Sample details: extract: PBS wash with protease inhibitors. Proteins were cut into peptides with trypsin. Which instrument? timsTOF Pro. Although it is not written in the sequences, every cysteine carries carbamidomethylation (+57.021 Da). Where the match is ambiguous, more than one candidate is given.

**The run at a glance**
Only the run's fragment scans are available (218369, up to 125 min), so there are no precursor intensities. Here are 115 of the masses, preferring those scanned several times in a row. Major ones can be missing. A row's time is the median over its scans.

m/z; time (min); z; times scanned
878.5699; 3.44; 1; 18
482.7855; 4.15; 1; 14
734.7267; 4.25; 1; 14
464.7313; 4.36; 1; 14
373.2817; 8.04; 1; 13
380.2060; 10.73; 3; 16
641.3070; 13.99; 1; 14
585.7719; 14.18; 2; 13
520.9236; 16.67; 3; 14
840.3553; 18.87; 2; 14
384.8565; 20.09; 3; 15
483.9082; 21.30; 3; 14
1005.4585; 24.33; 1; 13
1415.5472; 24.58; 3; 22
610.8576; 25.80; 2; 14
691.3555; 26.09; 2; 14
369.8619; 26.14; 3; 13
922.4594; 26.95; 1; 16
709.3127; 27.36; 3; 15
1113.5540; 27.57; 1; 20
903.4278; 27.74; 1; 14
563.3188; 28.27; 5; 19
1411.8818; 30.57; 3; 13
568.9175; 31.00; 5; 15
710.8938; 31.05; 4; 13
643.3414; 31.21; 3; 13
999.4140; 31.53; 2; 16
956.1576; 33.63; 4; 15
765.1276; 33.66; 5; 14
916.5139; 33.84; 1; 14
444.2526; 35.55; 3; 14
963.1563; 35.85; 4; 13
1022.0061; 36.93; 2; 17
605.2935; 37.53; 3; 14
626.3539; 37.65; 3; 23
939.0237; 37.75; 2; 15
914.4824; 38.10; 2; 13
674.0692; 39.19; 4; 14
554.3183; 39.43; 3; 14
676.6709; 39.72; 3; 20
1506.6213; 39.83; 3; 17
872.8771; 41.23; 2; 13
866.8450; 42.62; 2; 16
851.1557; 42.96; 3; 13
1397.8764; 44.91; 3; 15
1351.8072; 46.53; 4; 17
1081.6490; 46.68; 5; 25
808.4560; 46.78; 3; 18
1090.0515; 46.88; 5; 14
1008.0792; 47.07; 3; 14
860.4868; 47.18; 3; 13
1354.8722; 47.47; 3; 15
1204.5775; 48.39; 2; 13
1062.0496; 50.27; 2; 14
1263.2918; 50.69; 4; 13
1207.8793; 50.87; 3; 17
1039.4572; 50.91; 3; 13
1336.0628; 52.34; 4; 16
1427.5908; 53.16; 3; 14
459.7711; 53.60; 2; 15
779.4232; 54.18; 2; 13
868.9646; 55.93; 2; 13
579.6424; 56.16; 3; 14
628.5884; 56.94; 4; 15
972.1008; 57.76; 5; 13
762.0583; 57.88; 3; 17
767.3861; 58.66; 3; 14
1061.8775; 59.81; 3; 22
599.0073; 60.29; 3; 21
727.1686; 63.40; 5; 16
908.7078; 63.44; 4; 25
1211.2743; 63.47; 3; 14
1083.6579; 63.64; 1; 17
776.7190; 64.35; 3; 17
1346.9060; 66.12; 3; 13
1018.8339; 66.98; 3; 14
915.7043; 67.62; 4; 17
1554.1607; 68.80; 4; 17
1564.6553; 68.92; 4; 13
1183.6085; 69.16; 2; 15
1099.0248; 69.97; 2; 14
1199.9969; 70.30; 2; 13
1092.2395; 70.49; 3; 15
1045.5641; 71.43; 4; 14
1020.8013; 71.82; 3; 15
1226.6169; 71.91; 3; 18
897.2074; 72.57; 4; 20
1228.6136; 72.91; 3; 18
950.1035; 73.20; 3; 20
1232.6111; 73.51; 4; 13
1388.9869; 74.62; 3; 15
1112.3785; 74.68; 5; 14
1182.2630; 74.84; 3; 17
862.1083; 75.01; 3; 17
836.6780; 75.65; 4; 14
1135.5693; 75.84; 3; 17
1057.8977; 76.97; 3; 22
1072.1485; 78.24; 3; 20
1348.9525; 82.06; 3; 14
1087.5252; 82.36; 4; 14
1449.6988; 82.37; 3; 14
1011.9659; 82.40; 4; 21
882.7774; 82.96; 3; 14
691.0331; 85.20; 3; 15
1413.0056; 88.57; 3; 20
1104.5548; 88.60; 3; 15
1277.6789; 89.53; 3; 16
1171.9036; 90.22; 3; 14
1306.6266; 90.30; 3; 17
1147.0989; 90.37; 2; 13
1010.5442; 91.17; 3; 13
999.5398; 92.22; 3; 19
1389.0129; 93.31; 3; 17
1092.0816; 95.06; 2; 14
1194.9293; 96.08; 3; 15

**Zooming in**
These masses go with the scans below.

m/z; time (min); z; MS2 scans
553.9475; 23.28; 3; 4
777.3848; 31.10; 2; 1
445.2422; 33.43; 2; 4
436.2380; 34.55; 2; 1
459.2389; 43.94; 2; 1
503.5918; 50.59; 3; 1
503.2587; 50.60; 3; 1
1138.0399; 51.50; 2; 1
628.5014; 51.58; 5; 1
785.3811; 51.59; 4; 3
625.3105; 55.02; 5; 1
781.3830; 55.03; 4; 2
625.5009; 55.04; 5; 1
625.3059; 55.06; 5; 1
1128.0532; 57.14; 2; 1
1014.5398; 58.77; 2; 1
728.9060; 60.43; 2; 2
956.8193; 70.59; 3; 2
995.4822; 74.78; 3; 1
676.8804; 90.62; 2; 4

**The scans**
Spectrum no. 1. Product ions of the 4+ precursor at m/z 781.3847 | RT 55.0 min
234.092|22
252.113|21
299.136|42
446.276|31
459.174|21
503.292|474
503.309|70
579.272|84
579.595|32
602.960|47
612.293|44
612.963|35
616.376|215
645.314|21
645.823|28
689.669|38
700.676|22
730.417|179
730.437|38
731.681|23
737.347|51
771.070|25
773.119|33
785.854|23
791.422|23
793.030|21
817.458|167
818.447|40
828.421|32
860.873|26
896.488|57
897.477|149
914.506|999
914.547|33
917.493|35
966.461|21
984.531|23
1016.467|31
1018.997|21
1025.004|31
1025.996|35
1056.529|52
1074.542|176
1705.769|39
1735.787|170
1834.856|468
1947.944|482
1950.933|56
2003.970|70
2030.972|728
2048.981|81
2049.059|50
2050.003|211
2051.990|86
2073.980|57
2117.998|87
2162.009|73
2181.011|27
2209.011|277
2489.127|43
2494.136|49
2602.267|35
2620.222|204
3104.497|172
Ions assigned: 446.276 y4, 503.292 y5 +G, 616.376 y6 +L, 730.417 y7 +N, 817.458 y8 +S, 914.506 y9 +P, 1074.542 y10 +C, 1735.787 b14, 579.272 b14(3+), 1834.856 b15 +V, 612.293 b15(3+), 1947.944 b16 +L, 2048.981 b17 +T, 1025.004 b17(2+), 2209.011 b18 +C, 2620.222 b22, 896.488 y9-H2O, 897.477 y9-NH3, 1056.529 y10-H2O, 785.854 b13-H2O(2+), 2030.972 b17-H2O, 1016.467 b17-NH3(2+), 2489.127 b21-H2O, 2602.267 b22-H2O, 299.136 int. PSN
Peptide call: KHNHGFMWNEHLGFVLTCPSNLGTGLR [0.90]

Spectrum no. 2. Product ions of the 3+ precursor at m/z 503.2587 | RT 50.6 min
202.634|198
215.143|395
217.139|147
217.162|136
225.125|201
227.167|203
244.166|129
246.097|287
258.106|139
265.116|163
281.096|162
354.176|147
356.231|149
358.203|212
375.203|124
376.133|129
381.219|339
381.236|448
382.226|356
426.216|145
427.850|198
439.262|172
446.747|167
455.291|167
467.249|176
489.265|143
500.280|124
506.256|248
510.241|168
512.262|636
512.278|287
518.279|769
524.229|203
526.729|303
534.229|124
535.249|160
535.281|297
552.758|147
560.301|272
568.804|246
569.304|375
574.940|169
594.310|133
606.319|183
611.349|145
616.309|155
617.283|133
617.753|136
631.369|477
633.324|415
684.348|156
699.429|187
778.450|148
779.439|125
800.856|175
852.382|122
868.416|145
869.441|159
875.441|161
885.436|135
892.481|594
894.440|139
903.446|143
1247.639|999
Ions assigned: 244.166 y2 +PK, 381.219 y3 +H, 518.279 y4 +H, 631.369 y5 +L, 778.450 y6 +F, 892.481 y7 +N, 446.747 y7(2+), 512.262 y8(2+) +M, 568.804 y9(2+) +L, 633.324 y10(2+) +E, 616.309 b5, 875.441 y7-NH3, 560.301 y9-NH3(2+), 1247.639 y10-H2O, 225.125 b2-H2O, 467.249 b4-H2O, 215.143 a2, 375.203 int. NFL, 535.281 int. FLHH
Peptide call: EIELMNFLHHPK [0.99]

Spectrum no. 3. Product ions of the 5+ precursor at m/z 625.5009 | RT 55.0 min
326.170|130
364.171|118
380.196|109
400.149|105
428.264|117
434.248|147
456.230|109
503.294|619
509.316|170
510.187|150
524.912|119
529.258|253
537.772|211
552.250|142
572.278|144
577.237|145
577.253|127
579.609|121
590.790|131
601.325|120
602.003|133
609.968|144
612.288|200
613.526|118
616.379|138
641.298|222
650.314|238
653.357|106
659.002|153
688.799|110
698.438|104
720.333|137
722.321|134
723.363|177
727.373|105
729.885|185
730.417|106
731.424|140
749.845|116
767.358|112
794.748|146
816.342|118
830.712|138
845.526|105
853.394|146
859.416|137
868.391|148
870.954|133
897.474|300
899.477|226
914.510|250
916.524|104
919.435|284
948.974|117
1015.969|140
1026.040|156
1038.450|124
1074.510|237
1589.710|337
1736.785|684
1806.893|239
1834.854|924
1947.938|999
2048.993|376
Relative to scan 1, the neutral mass is about 0.96 Da heavier. Shared peaks include scan 1's y5, y6, y7 and y9.
Ions assigned: 503.294 y5, 616.379 y6 +L, 730.417 y7 +N, 914.510 y9 +PS, 537.772 y10(2+) +C, 577.253 b9(2+), 1589.710 b13, 1736.785 b14 +F, 650.314 b16(3+) +VL, 428.264 y4-H2O, 897.474 y9-NH3, 529.258 y10-NH3(2+), 380.196 int. EHL
Peptide call: KHN(deam)HGFMWNEHLGFVLTCPSNLGTGLR [0.55] or KHNHGFMWN(deam)EHLGFVLTCPSNLGTGLR [0.25]
The fragments leave the site open.

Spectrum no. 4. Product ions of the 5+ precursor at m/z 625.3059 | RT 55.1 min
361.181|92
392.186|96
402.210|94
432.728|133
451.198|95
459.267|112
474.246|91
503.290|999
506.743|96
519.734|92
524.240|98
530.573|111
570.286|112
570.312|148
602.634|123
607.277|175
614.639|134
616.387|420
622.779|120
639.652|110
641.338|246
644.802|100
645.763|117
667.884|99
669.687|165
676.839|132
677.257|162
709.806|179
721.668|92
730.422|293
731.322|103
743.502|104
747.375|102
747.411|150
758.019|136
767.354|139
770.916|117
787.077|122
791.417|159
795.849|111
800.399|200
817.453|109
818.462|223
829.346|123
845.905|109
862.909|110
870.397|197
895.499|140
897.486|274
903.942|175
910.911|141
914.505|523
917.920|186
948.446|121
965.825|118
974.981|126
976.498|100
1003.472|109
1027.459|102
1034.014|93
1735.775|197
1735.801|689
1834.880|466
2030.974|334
The same neutral mass as scan 1, at another charge and at about the same time. Shared peaks include scan 1's b14, b15, y5, y6, y7, y8 and y9.
Ions assigned: 503.290 y5, 616.387 y6 +L, 730.422 y7 +N, 817.453 y8 +S, 914.505 y9 +P, 361.181 b6(2+), 519.734 b8(2+) +MW, 709.806 b11(2+) +NEH, 1735.801 b14 +LGF, 1834.880 b15 +V, 917.920 b15(2+), 897.486 y9-NH3, 1034.014 y19-H2O(2+), 2030.974 b17-H2O, 570.286 int. PSNLGT
Peptide call: KHNHGFMWNEHLGFVLTCPSNLGTGLR [0.90]

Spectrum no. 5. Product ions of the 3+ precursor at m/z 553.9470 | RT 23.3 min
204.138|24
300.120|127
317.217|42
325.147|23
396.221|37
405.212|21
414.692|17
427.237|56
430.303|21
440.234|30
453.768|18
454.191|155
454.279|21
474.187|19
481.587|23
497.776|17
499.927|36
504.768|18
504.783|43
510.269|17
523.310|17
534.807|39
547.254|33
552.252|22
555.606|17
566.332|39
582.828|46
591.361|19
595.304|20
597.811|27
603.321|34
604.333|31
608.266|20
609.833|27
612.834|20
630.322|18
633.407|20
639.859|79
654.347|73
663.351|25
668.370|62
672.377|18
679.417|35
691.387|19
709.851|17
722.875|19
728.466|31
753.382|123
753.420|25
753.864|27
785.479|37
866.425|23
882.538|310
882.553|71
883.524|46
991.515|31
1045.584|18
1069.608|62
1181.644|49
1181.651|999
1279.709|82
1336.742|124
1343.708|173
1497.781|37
Ions assigned: no assignments
Peptide call: unassigned

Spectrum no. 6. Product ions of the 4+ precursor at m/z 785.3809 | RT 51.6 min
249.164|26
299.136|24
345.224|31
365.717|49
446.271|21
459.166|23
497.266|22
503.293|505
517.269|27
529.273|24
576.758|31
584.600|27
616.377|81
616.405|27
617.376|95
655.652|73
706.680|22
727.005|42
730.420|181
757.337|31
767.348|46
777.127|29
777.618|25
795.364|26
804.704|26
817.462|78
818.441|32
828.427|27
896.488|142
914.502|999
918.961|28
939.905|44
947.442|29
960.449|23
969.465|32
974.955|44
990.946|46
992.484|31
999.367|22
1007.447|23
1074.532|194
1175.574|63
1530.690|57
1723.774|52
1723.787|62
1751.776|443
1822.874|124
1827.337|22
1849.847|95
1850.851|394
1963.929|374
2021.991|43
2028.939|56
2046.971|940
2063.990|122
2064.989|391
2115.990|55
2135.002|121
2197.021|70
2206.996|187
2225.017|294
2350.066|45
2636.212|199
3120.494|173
Ions assigned: 345.224 y3 +GLR, 446.271 y4 +T, 503.293 y5 +G, 616.377 y6 +L, 730.420 y7 +N, 365.717 y7(2+), 817.462 y8 +S, 914.502 y9 +P, 1074.532 y10 +C, 1175.574 y11 +T, 517.269 b4, 576.758 b9(2+), 1751.776 b14, 584.600 b14(3+), 1850.851 b15 +V, 1963.929 b16 +L, 2064.989 b17 +T, 2225.017 b18 +C, 2636.212 b22, 896.488 y9-H2O, 757.337 b12-H2O(2+), 2046.971 b17-H2O, 2206.996 b18-H2O, 1723.787 a14, 2197.021 a18, 299.136 int. PSN, 459.166 int. CPSN
Peptide call: KHNHGFMWNEHLGYVLTCPSNLGTGLR [0.80]

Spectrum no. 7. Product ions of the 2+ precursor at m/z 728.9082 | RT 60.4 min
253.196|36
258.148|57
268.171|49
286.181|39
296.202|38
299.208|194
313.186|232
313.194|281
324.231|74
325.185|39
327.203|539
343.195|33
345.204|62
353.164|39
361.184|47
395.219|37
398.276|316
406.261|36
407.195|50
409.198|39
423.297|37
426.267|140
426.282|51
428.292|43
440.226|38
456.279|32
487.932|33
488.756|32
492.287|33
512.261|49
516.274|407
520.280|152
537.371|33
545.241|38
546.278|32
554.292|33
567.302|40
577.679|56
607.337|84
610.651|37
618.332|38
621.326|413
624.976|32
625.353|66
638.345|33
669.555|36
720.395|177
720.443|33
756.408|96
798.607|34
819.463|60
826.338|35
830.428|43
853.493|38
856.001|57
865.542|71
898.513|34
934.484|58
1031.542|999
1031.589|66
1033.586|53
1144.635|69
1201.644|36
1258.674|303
Ions assigned: 407.195 y3 +MEK, 520.280 y4 +I, 621.326 y5 +T, 720.395 y6 +V, 819.463 y7 +V, 934.484 y8 +D, 1031.542 y9 +P, 516.274 y9(2+), 1144.635 y10 +L, 1201.644 y11 +G, 1258.674 y12 +G, 313.186 b4, 426.267 b5 +L, 638.345 b7 +PD, 258.148 y2-H2O, 398.276 a5, 325.185 int. GGLP, 327.203 int. VGGL, 625.353 int. PDVVTI
Peptide call: VVGGLPDVVTIMEK [0.99]

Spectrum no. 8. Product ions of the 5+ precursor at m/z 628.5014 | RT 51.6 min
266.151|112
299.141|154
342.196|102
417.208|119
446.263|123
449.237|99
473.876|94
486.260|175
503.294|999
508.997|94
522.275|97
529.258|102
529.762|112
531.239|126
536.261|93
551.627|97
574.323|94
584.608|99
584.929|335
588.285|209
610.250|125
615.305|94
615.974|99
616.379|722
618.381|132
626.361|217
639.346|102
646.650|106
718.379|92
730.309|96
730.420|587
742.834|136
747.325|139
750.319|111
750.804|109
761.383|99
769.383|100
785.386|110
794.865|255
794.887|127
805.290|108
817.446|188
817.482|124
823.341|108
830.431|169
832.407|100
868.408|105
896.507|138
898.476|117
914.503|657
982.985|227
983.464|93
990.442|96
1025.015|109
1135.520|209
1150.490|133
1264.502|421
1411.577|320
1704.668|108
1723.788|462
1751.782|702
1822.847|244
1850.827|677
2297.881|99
Ions assigned: no assignments
Peptide call: not identified

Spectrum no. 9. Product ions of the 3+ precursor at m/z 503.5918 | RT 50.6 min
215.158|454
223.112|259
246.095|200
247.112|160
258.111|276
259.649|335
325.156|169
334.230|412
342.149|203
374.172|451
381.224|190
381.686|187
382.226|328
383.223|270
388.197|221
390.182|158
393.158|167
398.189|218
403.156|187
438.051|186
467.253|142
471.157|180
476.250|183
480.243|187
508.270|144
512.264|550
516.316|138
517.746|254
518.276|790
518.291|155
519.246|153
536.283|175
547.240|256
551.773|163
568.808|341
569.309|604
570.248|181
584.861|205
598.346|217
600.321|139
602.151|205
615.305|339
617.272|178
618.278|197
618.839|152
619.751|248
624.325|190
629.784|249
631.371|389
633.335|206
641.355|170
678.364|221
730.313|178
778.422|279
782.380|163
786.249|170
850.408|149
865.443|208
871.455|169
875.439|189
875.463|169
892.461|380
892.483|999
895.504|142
Ions assigned: 381.224 y3 +HPK, 518.291 y4 +H, 259.649 y4(2+), 631.371 y5 +L, 778.422 y6 +F, 892.483 y7 +N, 512.264 y8(2+) +M, 568.808 y9(2+) +L, 633.335 y10(2+) +E, 875.463 y7-NH3, 624.325 y10-H2O(2+), 467.253 b4-H2O, 393.158 int. MNF, 569.309 y9(2+) M+1
Peptide call: EIELMNFLHHPK picked at isotope +1 [0.99]

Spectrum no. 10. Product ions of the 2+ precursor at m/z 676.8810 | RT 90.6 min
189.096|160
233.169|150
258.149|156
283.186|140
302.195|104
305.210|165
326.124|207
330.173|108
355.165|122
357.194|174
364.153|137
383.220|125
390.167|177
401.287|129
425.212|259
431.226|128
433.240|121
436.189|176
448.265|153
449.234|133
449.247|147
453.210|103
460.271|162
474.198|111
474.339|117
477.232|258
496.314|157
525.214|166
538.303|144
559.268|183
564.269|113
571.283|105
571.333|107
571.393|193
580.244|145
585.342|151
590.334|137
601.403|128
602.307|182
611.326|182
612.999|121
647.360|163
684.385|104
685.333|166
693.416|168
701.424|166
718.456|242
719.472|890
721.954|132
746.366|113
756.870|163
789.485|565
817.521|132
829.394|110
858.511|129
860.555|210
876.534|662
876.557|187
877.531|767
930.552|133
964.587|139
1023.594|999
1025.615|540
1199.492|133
Ions assigned: 401.287 y3 +LLR, 571.393 y5 +VA, 718.456 y6 +F, 789.485 y7 +A, 876.534 y8 +S, 1023.594 y9 +F, 477.232 b4, 564.269 b5 +S, 701.424 y6-NH3, 858.511 y8-H2O, 453.210 int. FSAF
Peptide call: TDIFSAFVALLR [0.99]

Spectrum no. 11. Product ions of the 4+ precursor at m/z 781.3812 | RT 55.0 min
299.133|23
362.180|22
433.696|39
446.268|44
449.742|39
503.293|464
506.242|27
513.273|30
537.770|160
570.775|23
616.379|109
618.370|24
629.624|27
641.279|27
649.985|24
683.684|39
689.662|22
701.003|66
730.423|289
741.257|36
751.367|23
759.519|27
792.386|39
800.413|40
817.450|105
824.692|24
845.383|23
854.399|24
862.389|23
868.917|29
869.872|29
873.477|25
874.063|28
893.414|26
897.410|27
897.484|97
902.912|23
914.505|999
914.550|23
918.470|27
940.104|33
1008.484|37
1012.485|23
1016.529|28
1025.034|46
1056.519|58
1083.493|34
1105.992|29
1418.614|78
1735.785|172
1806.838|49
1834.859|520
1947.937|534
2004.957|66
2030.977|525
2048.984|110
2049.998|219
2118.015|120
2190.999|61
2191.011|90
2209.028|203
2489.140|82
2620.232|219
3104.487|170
The same neutral mass as scan 4, at another charge and at about the same time. Recurring here: that scan's b14, b15, y5, y6, y7, y8 and y9.
Ions assigned: 446.268 y4, 503.293 y5 +G, 616.379 y6 +L, 730.423 y7 +N, 817.450 y8 +S, 914.505 y9 +P, 537.770 y10(2+) +C, 641.279 b10(2+), 1418.614 b11 +H, 1735.785 b14 +LGF, 1834.859 b15 +V, 1947.937 b16 +L, 649.985 b16(3+), 2048.984 b17 +T, 2209.028 b18 +C, 2620.232 b22, 897.484 y9-NH3, 1056.519 y10-H2O, 2030.977 b17-H2O, 2191.011 b18-H2O, 2489.140 b21-H2O, 299.133 int. PSN, 2049.998 b17 M+1
Peptide call: KHNHGFMWNEHLGFVLTCPSNLGTGLR [0.90]

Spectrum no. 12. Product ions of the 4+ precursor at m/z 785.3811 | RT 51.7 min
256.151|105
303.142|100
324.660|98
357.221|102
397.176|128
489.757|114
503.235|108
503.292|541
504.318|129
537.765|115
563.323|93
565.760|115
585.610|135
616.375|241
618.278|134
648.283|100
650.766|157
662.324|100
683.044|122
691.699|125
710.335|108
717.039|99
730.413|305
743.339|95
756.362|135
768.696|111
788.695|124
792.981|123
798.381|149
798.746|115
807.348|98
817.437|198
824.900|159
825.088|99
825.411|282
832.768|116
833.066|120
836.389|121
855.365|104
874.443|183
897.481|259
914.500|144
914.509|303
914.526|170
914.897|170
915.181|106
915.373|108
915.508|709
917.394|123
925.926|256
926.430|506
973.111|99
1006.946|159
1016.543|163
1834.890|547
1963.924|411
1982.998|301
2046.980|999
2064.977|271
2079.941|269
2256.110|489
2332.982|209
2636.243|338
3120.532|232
Ions assigned: 503.292 y5, 616.375 y6 +L, 730.413 y7 +N, 817.437 y8 +S, 914.509 y9 +P, 537.765 y10(2+) +C, 925.926 b15(2+), 1963.924 b16 +L, 2064.977 b17 +T, 2636.243 b22, 897.481 y9-NH3, 917.394 b15-NH3(2+), 2046.980 b17-H2O, 926.430 b15(2+) M+1
Peptide call: KHNHGFMWNEHLGYVLTCPSNLGTGLR [0.70] or KHNHGFM(ox)WNEHLGFVLTCPSNLGTGLR [0.15]

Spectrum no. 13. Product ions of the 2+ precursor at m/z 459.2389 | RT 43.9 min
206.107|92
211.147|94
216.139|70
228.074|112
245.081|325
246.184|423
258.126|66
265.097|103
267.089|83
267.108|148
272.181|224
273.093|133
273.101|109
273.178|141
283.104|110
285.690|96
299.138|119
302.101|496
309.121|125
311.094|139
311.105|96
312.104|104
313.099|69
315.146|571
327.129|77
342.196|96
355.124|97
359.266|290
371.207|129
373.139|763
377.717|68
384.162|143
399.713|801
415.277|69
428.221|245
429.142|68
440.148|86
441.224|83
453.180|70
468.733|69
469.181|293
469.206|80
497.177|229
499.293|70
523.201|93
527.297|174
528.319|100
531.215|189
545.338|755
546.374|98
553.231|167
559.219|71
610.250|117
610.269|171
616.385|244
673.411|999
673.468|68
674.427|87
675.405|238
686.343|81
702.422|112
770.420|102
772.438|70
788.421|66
Ions assigned: 246.184 y2 +VK, 359.266 y3 +I, 545.338 y4 +W, 273.178 y4(2+), 616.385 y5 +A, 673.411 y6 +G, 788.421 y7 +D, 245.081 b2 +(fo)-TD, 302.101 b3 +G, 373.139 b4 +A, 559.219 b5 +W, 528.319 y4-NH3, 770.420 y7-H2O, 355.124 b4-H2O, 258.126 int. AW, 315.146 int. GAW
Peptide call: (fo)-TDGAWIVK [0.90]

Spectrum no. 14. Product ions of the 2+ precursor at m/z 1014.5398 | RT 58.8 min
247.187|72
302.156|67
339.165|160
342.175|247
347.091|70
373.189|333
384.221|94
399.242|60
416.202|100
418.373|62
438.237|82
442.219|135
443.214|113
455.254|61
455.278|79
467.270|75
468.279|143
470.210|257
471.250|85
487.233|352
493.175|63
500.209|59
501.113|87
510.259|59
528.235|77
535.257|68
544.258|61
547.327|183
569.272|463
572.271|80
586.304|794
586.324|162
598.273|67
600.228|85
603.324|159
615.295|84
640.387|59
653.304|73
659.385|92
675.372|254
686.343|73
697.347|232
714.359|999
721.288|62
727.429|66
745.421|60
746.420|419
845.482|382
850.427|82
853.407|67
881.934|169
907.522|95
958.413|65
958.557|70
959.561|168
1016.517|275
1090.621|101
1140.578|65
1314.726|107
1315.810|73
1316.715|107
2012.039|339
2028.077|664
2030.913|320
Ions assigned: 547.327 y5, 675.372 y7 +GA, 746.420 y8 +A, 845.482 y9 +V, 958.557 y10 +L, 1314.726 y13 +PQM, 302.156 b3 +VAM, 373.189 b4 +A, 487.233 b5 +N, 586.304 b6 +V, 714.359 b7 +Q, 470.210 b5-NH3, 569.272 b6-NH3, 697.347 b7-NH3, 2028.077 parent, 342.175 int. NVQ
Peptide call: VAMANVQPQMLVAGATSIAR [0.99]

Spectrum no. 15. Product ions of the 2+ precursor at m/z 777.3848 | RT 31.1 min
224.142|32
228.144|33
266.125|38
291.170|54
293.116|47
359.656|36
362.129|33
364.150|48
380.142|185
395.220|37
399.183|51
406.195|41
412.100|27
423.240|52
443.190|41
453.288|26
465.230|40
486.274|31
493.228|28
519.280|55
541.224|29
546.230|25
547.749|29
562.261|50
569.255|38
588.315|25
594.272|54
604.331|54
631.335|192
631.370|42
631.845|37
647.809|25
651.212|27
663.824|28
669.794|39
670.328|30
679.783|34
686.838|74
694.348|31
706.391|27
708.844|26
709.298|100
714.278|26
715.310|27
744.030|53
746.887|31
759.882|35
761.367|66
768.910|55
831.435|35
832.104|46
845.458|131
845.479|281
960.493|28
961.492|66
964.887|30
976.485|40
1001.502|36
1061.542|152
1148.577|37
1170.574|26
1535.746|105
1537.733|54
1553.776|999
Ions assigned: 291.170 y3 +SGK, 406.195 y4 +D, 519.280 y5 +L, 845.479 y8 +PTK, 423.240 y8(2+), 960.493 y9 +D, 1061.542 y10 +T, 631.335 y12(2+) +SL, 293.116 b2 +YE, 380.142 b3 +S, 493.228 b4 +L, 594.272 b5 +T, 709.298 b6 +D, 1148.577 b10, 686.838 y13-H2O(2+), 362.129 b3-H2O, 465.230 a4, 1553.776 parent
Peptide call: YESLTDPTKLDSGK [0.99]

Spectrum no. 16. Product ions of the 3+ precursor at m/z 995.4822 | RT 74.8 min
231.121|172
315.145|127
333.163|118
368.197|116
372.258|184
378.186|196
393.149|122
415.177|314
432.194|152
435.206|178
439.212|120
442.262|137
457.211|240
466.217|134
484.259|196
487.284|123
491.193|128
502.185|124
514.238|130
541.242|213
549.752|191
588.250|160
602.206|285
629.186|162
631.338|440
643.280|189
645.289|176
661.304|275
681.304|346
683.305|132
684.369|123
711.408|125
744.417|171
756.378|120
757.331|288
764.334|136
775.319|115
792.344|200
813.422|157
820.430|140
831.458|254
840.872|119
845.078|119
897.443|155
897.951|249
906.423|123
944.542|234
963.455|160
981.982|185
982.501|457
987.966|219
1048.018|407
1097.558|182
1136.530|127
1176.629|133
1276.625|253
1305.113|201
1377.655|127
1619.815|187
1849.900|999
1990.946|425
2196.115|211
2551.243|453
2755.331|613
Ions assigned: 372.258 y3 +KPK, 487.284 y4 +D, 631.338 y6 +SG, 744.417 y7 +L, 831.458 y8 +S, 944.542 y9 +L, 1377.655 y25(2+), 378.186 b3 +VMF, 435.206 b4 +G, 661.304 b6 +PE, 643.280 b6-H2O
Peptide call: VMFGPEM(ox)VM(ox)LGPDEQFTVLSLSGDKPK [0.80] or VMFGPEMVM(ox)LGP(ox)DEQFTVLSLSGDKPK [0.10]
The fragments leave the site open.

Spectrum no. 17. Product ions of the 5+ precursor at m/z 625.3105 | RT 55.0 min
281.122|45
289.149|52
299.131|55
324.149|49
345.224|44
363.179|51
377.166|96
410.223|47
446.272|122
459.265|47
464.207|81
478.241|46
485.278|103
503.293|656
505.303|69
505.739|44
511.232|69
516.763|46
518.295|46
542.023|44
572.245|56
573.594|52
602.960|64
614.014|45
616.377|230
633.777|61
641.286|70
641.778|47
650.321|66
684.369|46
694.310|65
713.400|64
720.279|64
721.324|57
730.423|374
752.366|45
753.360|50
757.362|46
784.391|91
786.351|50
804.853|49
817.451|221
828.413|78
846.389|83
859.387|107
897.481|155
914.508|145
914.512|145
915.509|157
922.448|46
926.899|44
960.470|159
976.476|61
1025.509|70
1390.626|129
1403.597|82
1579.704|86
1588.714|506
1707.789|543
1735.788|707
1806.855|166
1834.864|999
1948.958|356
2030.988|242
The same neutral mass as scan 1, in a different charge state and at about the same time. Shared peaks include that scan's b14, b15, y4, y5, y6, y7, y8 and y9.
Ions assigned: 345.224 y3 +GLR, 446.272 y4 +T, 503.293 y5 +G, 616.377 y6 +L, 730.423 y7 +N, 817.451 y8 +S, 914.508 y9 +P, 641.286 b10(2+), 511.232 b12(3+) +HL, 1588.714 b13 +G, 1735.788 b14 +F, 1834.864 b15 +V, 485.278 y5-H2O, 713.400 y7-NH3, 897.481 y9-NH3, 363.179 b3-NH3, 786.351 b13-NH3(2+), 859.387 b14-H2O(2+), 2030.988 b17-H2O, 1707.789 a14, 1806.855 a15, 915.509 y9 M+1
Peptide call: KHNHGFMWNEHLGFVLTCPSNLGTGLR [0.90]

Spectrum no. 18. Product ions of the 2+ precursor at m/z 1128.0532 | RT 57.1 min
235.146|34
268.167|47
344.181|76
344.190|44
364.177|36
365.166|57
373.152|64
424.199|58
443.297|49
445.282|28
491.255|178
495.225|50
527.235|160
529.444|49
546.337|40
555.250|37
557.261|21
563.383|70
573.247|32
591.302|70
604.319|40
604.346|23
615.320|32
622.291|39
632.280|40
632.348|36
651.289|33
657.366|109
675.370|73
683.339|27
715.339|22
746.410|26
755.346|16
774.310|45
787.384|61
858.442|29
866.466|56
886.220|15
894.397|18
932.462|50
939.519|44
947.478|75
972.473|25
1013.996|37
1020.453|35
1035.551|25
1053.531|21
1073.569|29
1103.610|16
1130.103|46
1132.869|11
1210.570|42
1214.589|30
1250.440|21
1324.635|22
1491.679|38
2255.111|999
Ions assigned: 527.235 y4, 787.384 y6 +FI, 972.473 y8 +GQ, 1210.570 y10 +HT, 344.181 b3 +TEL, 491.255 b4 +F, 675.370 b6 +IA, 746.410 b7 +A, 932.462 b9 +EG, 1491.679 y13-H2O, 947.478 y17-H2O(2+), 657.366 b6-H2O, 2255.111 parent, 445.282 int. LFIA
Peptide call: TELFIAAEGIHTGQFIYCGK [0.90]

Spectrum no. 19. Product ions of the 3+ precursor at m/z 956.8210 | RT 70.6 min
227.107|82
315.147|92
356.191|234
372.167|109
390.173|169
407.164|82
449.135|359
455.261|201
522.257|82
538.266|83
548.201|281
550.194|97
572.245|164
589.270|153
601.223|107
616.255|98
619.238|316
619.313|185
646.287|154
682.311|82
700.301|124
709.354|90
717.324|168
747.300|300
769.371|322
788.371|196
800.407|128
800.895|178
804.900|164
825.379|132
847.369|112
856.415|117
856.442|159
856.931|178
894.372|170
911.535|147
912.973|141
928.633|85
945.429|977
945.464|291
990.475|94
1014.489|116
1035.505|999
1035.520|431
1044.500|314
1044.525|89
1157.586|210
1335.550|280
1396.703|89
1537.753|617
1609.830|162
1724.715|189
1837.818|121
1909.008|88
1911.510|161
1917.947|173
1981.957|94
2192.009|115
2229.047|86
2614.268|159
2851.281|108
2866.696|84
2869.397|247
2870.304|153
Ions assigned: 522.257 y4, 619.313 y5 +P, 945.429 y8 +PDN, 1044.500 y9 +V, 1157.586 y10 +I, 356.191 b3 +NIQ, 455.261 b4 +V, 682.311 b6-NH3
Peptide call: NIQVDESNILTWQGLIVPDNPPYDK [0.90]

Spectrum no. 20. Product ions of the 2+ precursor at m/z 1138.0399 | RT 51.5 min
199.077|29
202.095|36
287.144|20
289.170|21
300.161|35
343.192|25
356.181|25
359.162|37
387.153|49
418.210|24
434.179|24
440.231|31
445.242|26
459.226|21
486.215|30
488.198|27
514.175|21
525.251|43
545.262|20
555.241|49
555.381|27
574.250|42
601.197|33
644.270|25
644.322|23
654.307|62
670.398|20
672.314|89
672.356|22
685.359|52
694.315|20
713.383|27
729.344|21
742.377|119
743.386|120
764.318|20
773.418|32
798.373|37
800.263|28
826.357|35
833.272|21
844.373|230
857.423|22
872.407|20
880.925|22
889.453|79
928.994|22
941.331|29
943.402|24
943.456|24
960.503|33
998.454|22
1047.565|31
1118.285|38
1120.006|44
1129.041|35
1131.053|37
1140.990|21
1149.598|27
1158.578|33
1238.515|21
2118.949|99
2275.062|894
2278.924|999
Ions assigned: 418.210 y4, 685.359 y7 +PGL, 742.377 y8 +G, 889.453 y9 +F, 960.503 y10 +A, 2118.949 y22, 486.215 b5, 672.314 b7 +SV, 729.344 b8 +G, 844.373 b9 +D, 998.454 b11 +PG, 943.456 y10-NH3, 555.241 b6-H2O, 654.307 b7-H2O, 826.357 b9-H2O, 644.322 a7, 1129.041 parent-H2O(2+), 2275.062 parent, 387.153 int. GEAE
Peptide call: VGEAESVGDPGMVSAFGPGLEGGR [0.90]

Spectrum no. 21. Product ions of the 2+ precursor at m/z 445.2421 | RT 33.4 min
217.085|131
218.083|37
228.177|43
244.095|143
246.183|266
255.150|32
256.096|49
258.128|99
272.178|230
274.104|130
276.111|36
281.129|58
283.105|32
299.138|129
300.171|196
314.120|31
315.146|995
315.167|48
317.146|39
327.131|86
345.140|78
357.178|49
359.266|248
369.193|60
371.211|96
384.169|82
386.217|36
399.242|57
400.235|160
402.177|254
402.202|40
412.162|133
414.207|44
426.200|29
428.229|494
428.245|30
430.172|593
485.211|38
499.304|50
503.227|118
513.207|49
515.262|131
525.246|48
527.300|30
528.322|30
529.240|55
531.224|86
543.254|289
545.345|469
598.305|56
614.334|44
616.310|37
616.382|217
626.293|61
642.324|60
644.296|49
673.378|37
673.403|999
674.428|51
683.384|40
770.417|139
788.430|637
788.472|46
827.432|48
Against scan 13, this peptide measures about 27.99 Da lighter. Recurring here: scan 13's y2, y3, y4, y5, y6 and y7. Shifted by that mass: scan 13's b2 to 217.085, b3 to 274.104, b4 to 345.140, b5 to 531.224.
Ions assigned: 246.183 y2 +VK, 359.266 y3 +I, 545.345 y4 +W, 616.382 y5 +A, 673.403 y6 +G, 788.430 y7 +D, 217.085 b2 +TD, 274.104 b3 +G, 345.140 b4 +A, 531.224 b5 +W, 644.296 b6 +I, 528.322 y4-NH3, 770.417 y7-H2O, 256.096 b3-H2O, 327.131 b4-H2O, 513.207 b5-H2O, 626.293 b6-H2O, 317.146 a4, 503.227 a5, 616.310 a6, 244.095 int. DGA, 272.178 int. WI-CO, 300.171 int. WI, 315.146 int. GAW, 371.211 int. AWI, 399.242 int. WIV, 428.229 int. GAWI, 430.172 int. DGAW
Peptide call: TDGAWIVK [0.99]

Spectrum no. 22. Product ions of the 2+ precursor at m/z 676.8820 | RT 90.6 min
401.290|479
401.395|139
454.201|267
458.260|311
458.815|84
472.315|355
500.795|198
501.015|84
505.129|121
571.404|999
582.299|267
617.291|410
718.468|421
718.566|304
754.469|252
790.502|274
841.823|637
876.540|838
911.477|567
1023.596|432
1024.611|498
The same precursor as scan 10 and at about the same time. The peaks in common include scan 10's y3, y5, y6, y8 and y9.
Ions assigned: 401.290 y3 +LLR, 472.315 y4 +A, 571.404 y5 +V, 718.468 y6 +F, 876.540 y8 +SA, 1023.596 y9 +F, 617.291 b6-H2O
Peptide call: TDIFSAFVALLR [0.99]

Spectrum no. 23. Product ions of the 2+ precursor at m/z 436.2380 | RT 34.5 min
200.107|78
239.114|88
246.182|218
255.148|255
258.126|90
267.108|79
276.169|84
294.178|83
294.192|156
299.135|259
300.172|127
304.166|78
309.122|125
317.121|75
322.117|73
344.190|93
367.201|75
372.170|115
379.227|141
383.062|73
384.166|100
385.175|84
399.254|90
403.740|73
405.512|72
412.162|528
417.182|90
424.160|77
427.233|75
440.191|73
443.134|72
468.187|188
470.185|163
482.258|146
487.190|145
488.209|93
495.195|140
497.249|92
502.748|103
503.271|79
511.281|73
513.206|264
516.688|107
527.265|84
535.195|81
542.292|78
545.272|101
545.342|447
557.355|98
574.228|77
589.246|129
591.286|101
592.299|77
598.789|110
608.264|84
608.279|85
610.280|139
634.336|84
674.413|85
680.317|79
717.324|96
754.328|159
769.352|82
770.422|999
Relative to scan 21, the neutral mass is about 18.01 Da lighter. Recurring here: that scan's y2 and y4. Shifted by that mass: that scan's b5 to 513.206, y7 to 770.422.
Ions assigned: 246.182 y2 +VK, 545.342 y4 +WI, 770.422 y7 +D(-h2o)GA, 513.206 b5, 309.122 b4-H2O, 495.195 b5-H2O, 608.279 b6-H2O, 427.233 parent-H2O(2+), 412.162 int. D(-h2o)GAW
Peptide call: TD(-h2o)GAWIVK [0.80] or T(-h2o)DGAWIVK [0.05]
The fragments leave the site open.

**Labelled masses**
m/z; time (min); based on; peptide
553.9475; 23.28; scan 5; no label
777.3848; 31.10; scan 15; YESLTDPTKLDSGK
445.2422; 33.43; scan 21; TDGAWIVK
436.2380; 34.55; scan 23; TD(-h2o)GAWIVK (site uncertain)
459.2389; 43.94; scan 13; (fo)-TDGAWIVK
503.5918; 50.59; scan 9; EIELMNFLHHPK picked at isotope +1
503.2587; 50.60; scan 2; EIELMNFLHHPK
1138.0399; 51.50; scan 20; VGEAESVGDPGMVSAFGPGLEGGR
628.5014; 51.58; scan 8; no label
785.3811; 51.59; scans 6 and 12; KHNHGFMWNEHLGYVLTCPSNLGTGLR (uncertain)
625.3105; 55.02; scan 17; KHNHGFMWNEHLGFVLTCPSNLGTGLR
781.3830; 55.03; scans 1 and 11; KHNHGFMWNEHLGFVLTCPSNLGTGLR
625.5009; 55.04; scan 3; KHN(deam)HGFMWNEHLGFVLTCPSNLGTGLR (uncertain)
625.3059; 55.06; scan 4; KHNHGFMWNEHLGFVLTCPSNLGTGLR
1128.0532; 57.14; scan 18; TELFIAAEGIHTGQFIYCGK
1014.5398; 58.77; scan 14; VAMANVQPQMLVAGATSIAR
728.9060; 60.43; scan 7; VVGGLPDVVTIMEK
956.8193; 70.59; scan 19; NIQVDESNILTWQGLIVPDNPPYDK
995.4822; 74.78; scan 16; VMFGPEM(ox)VM(ox)LGPDEQFTVLSLSGDKPK (site uncertain)
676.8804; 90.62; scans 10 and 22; TDIFSAFVALLR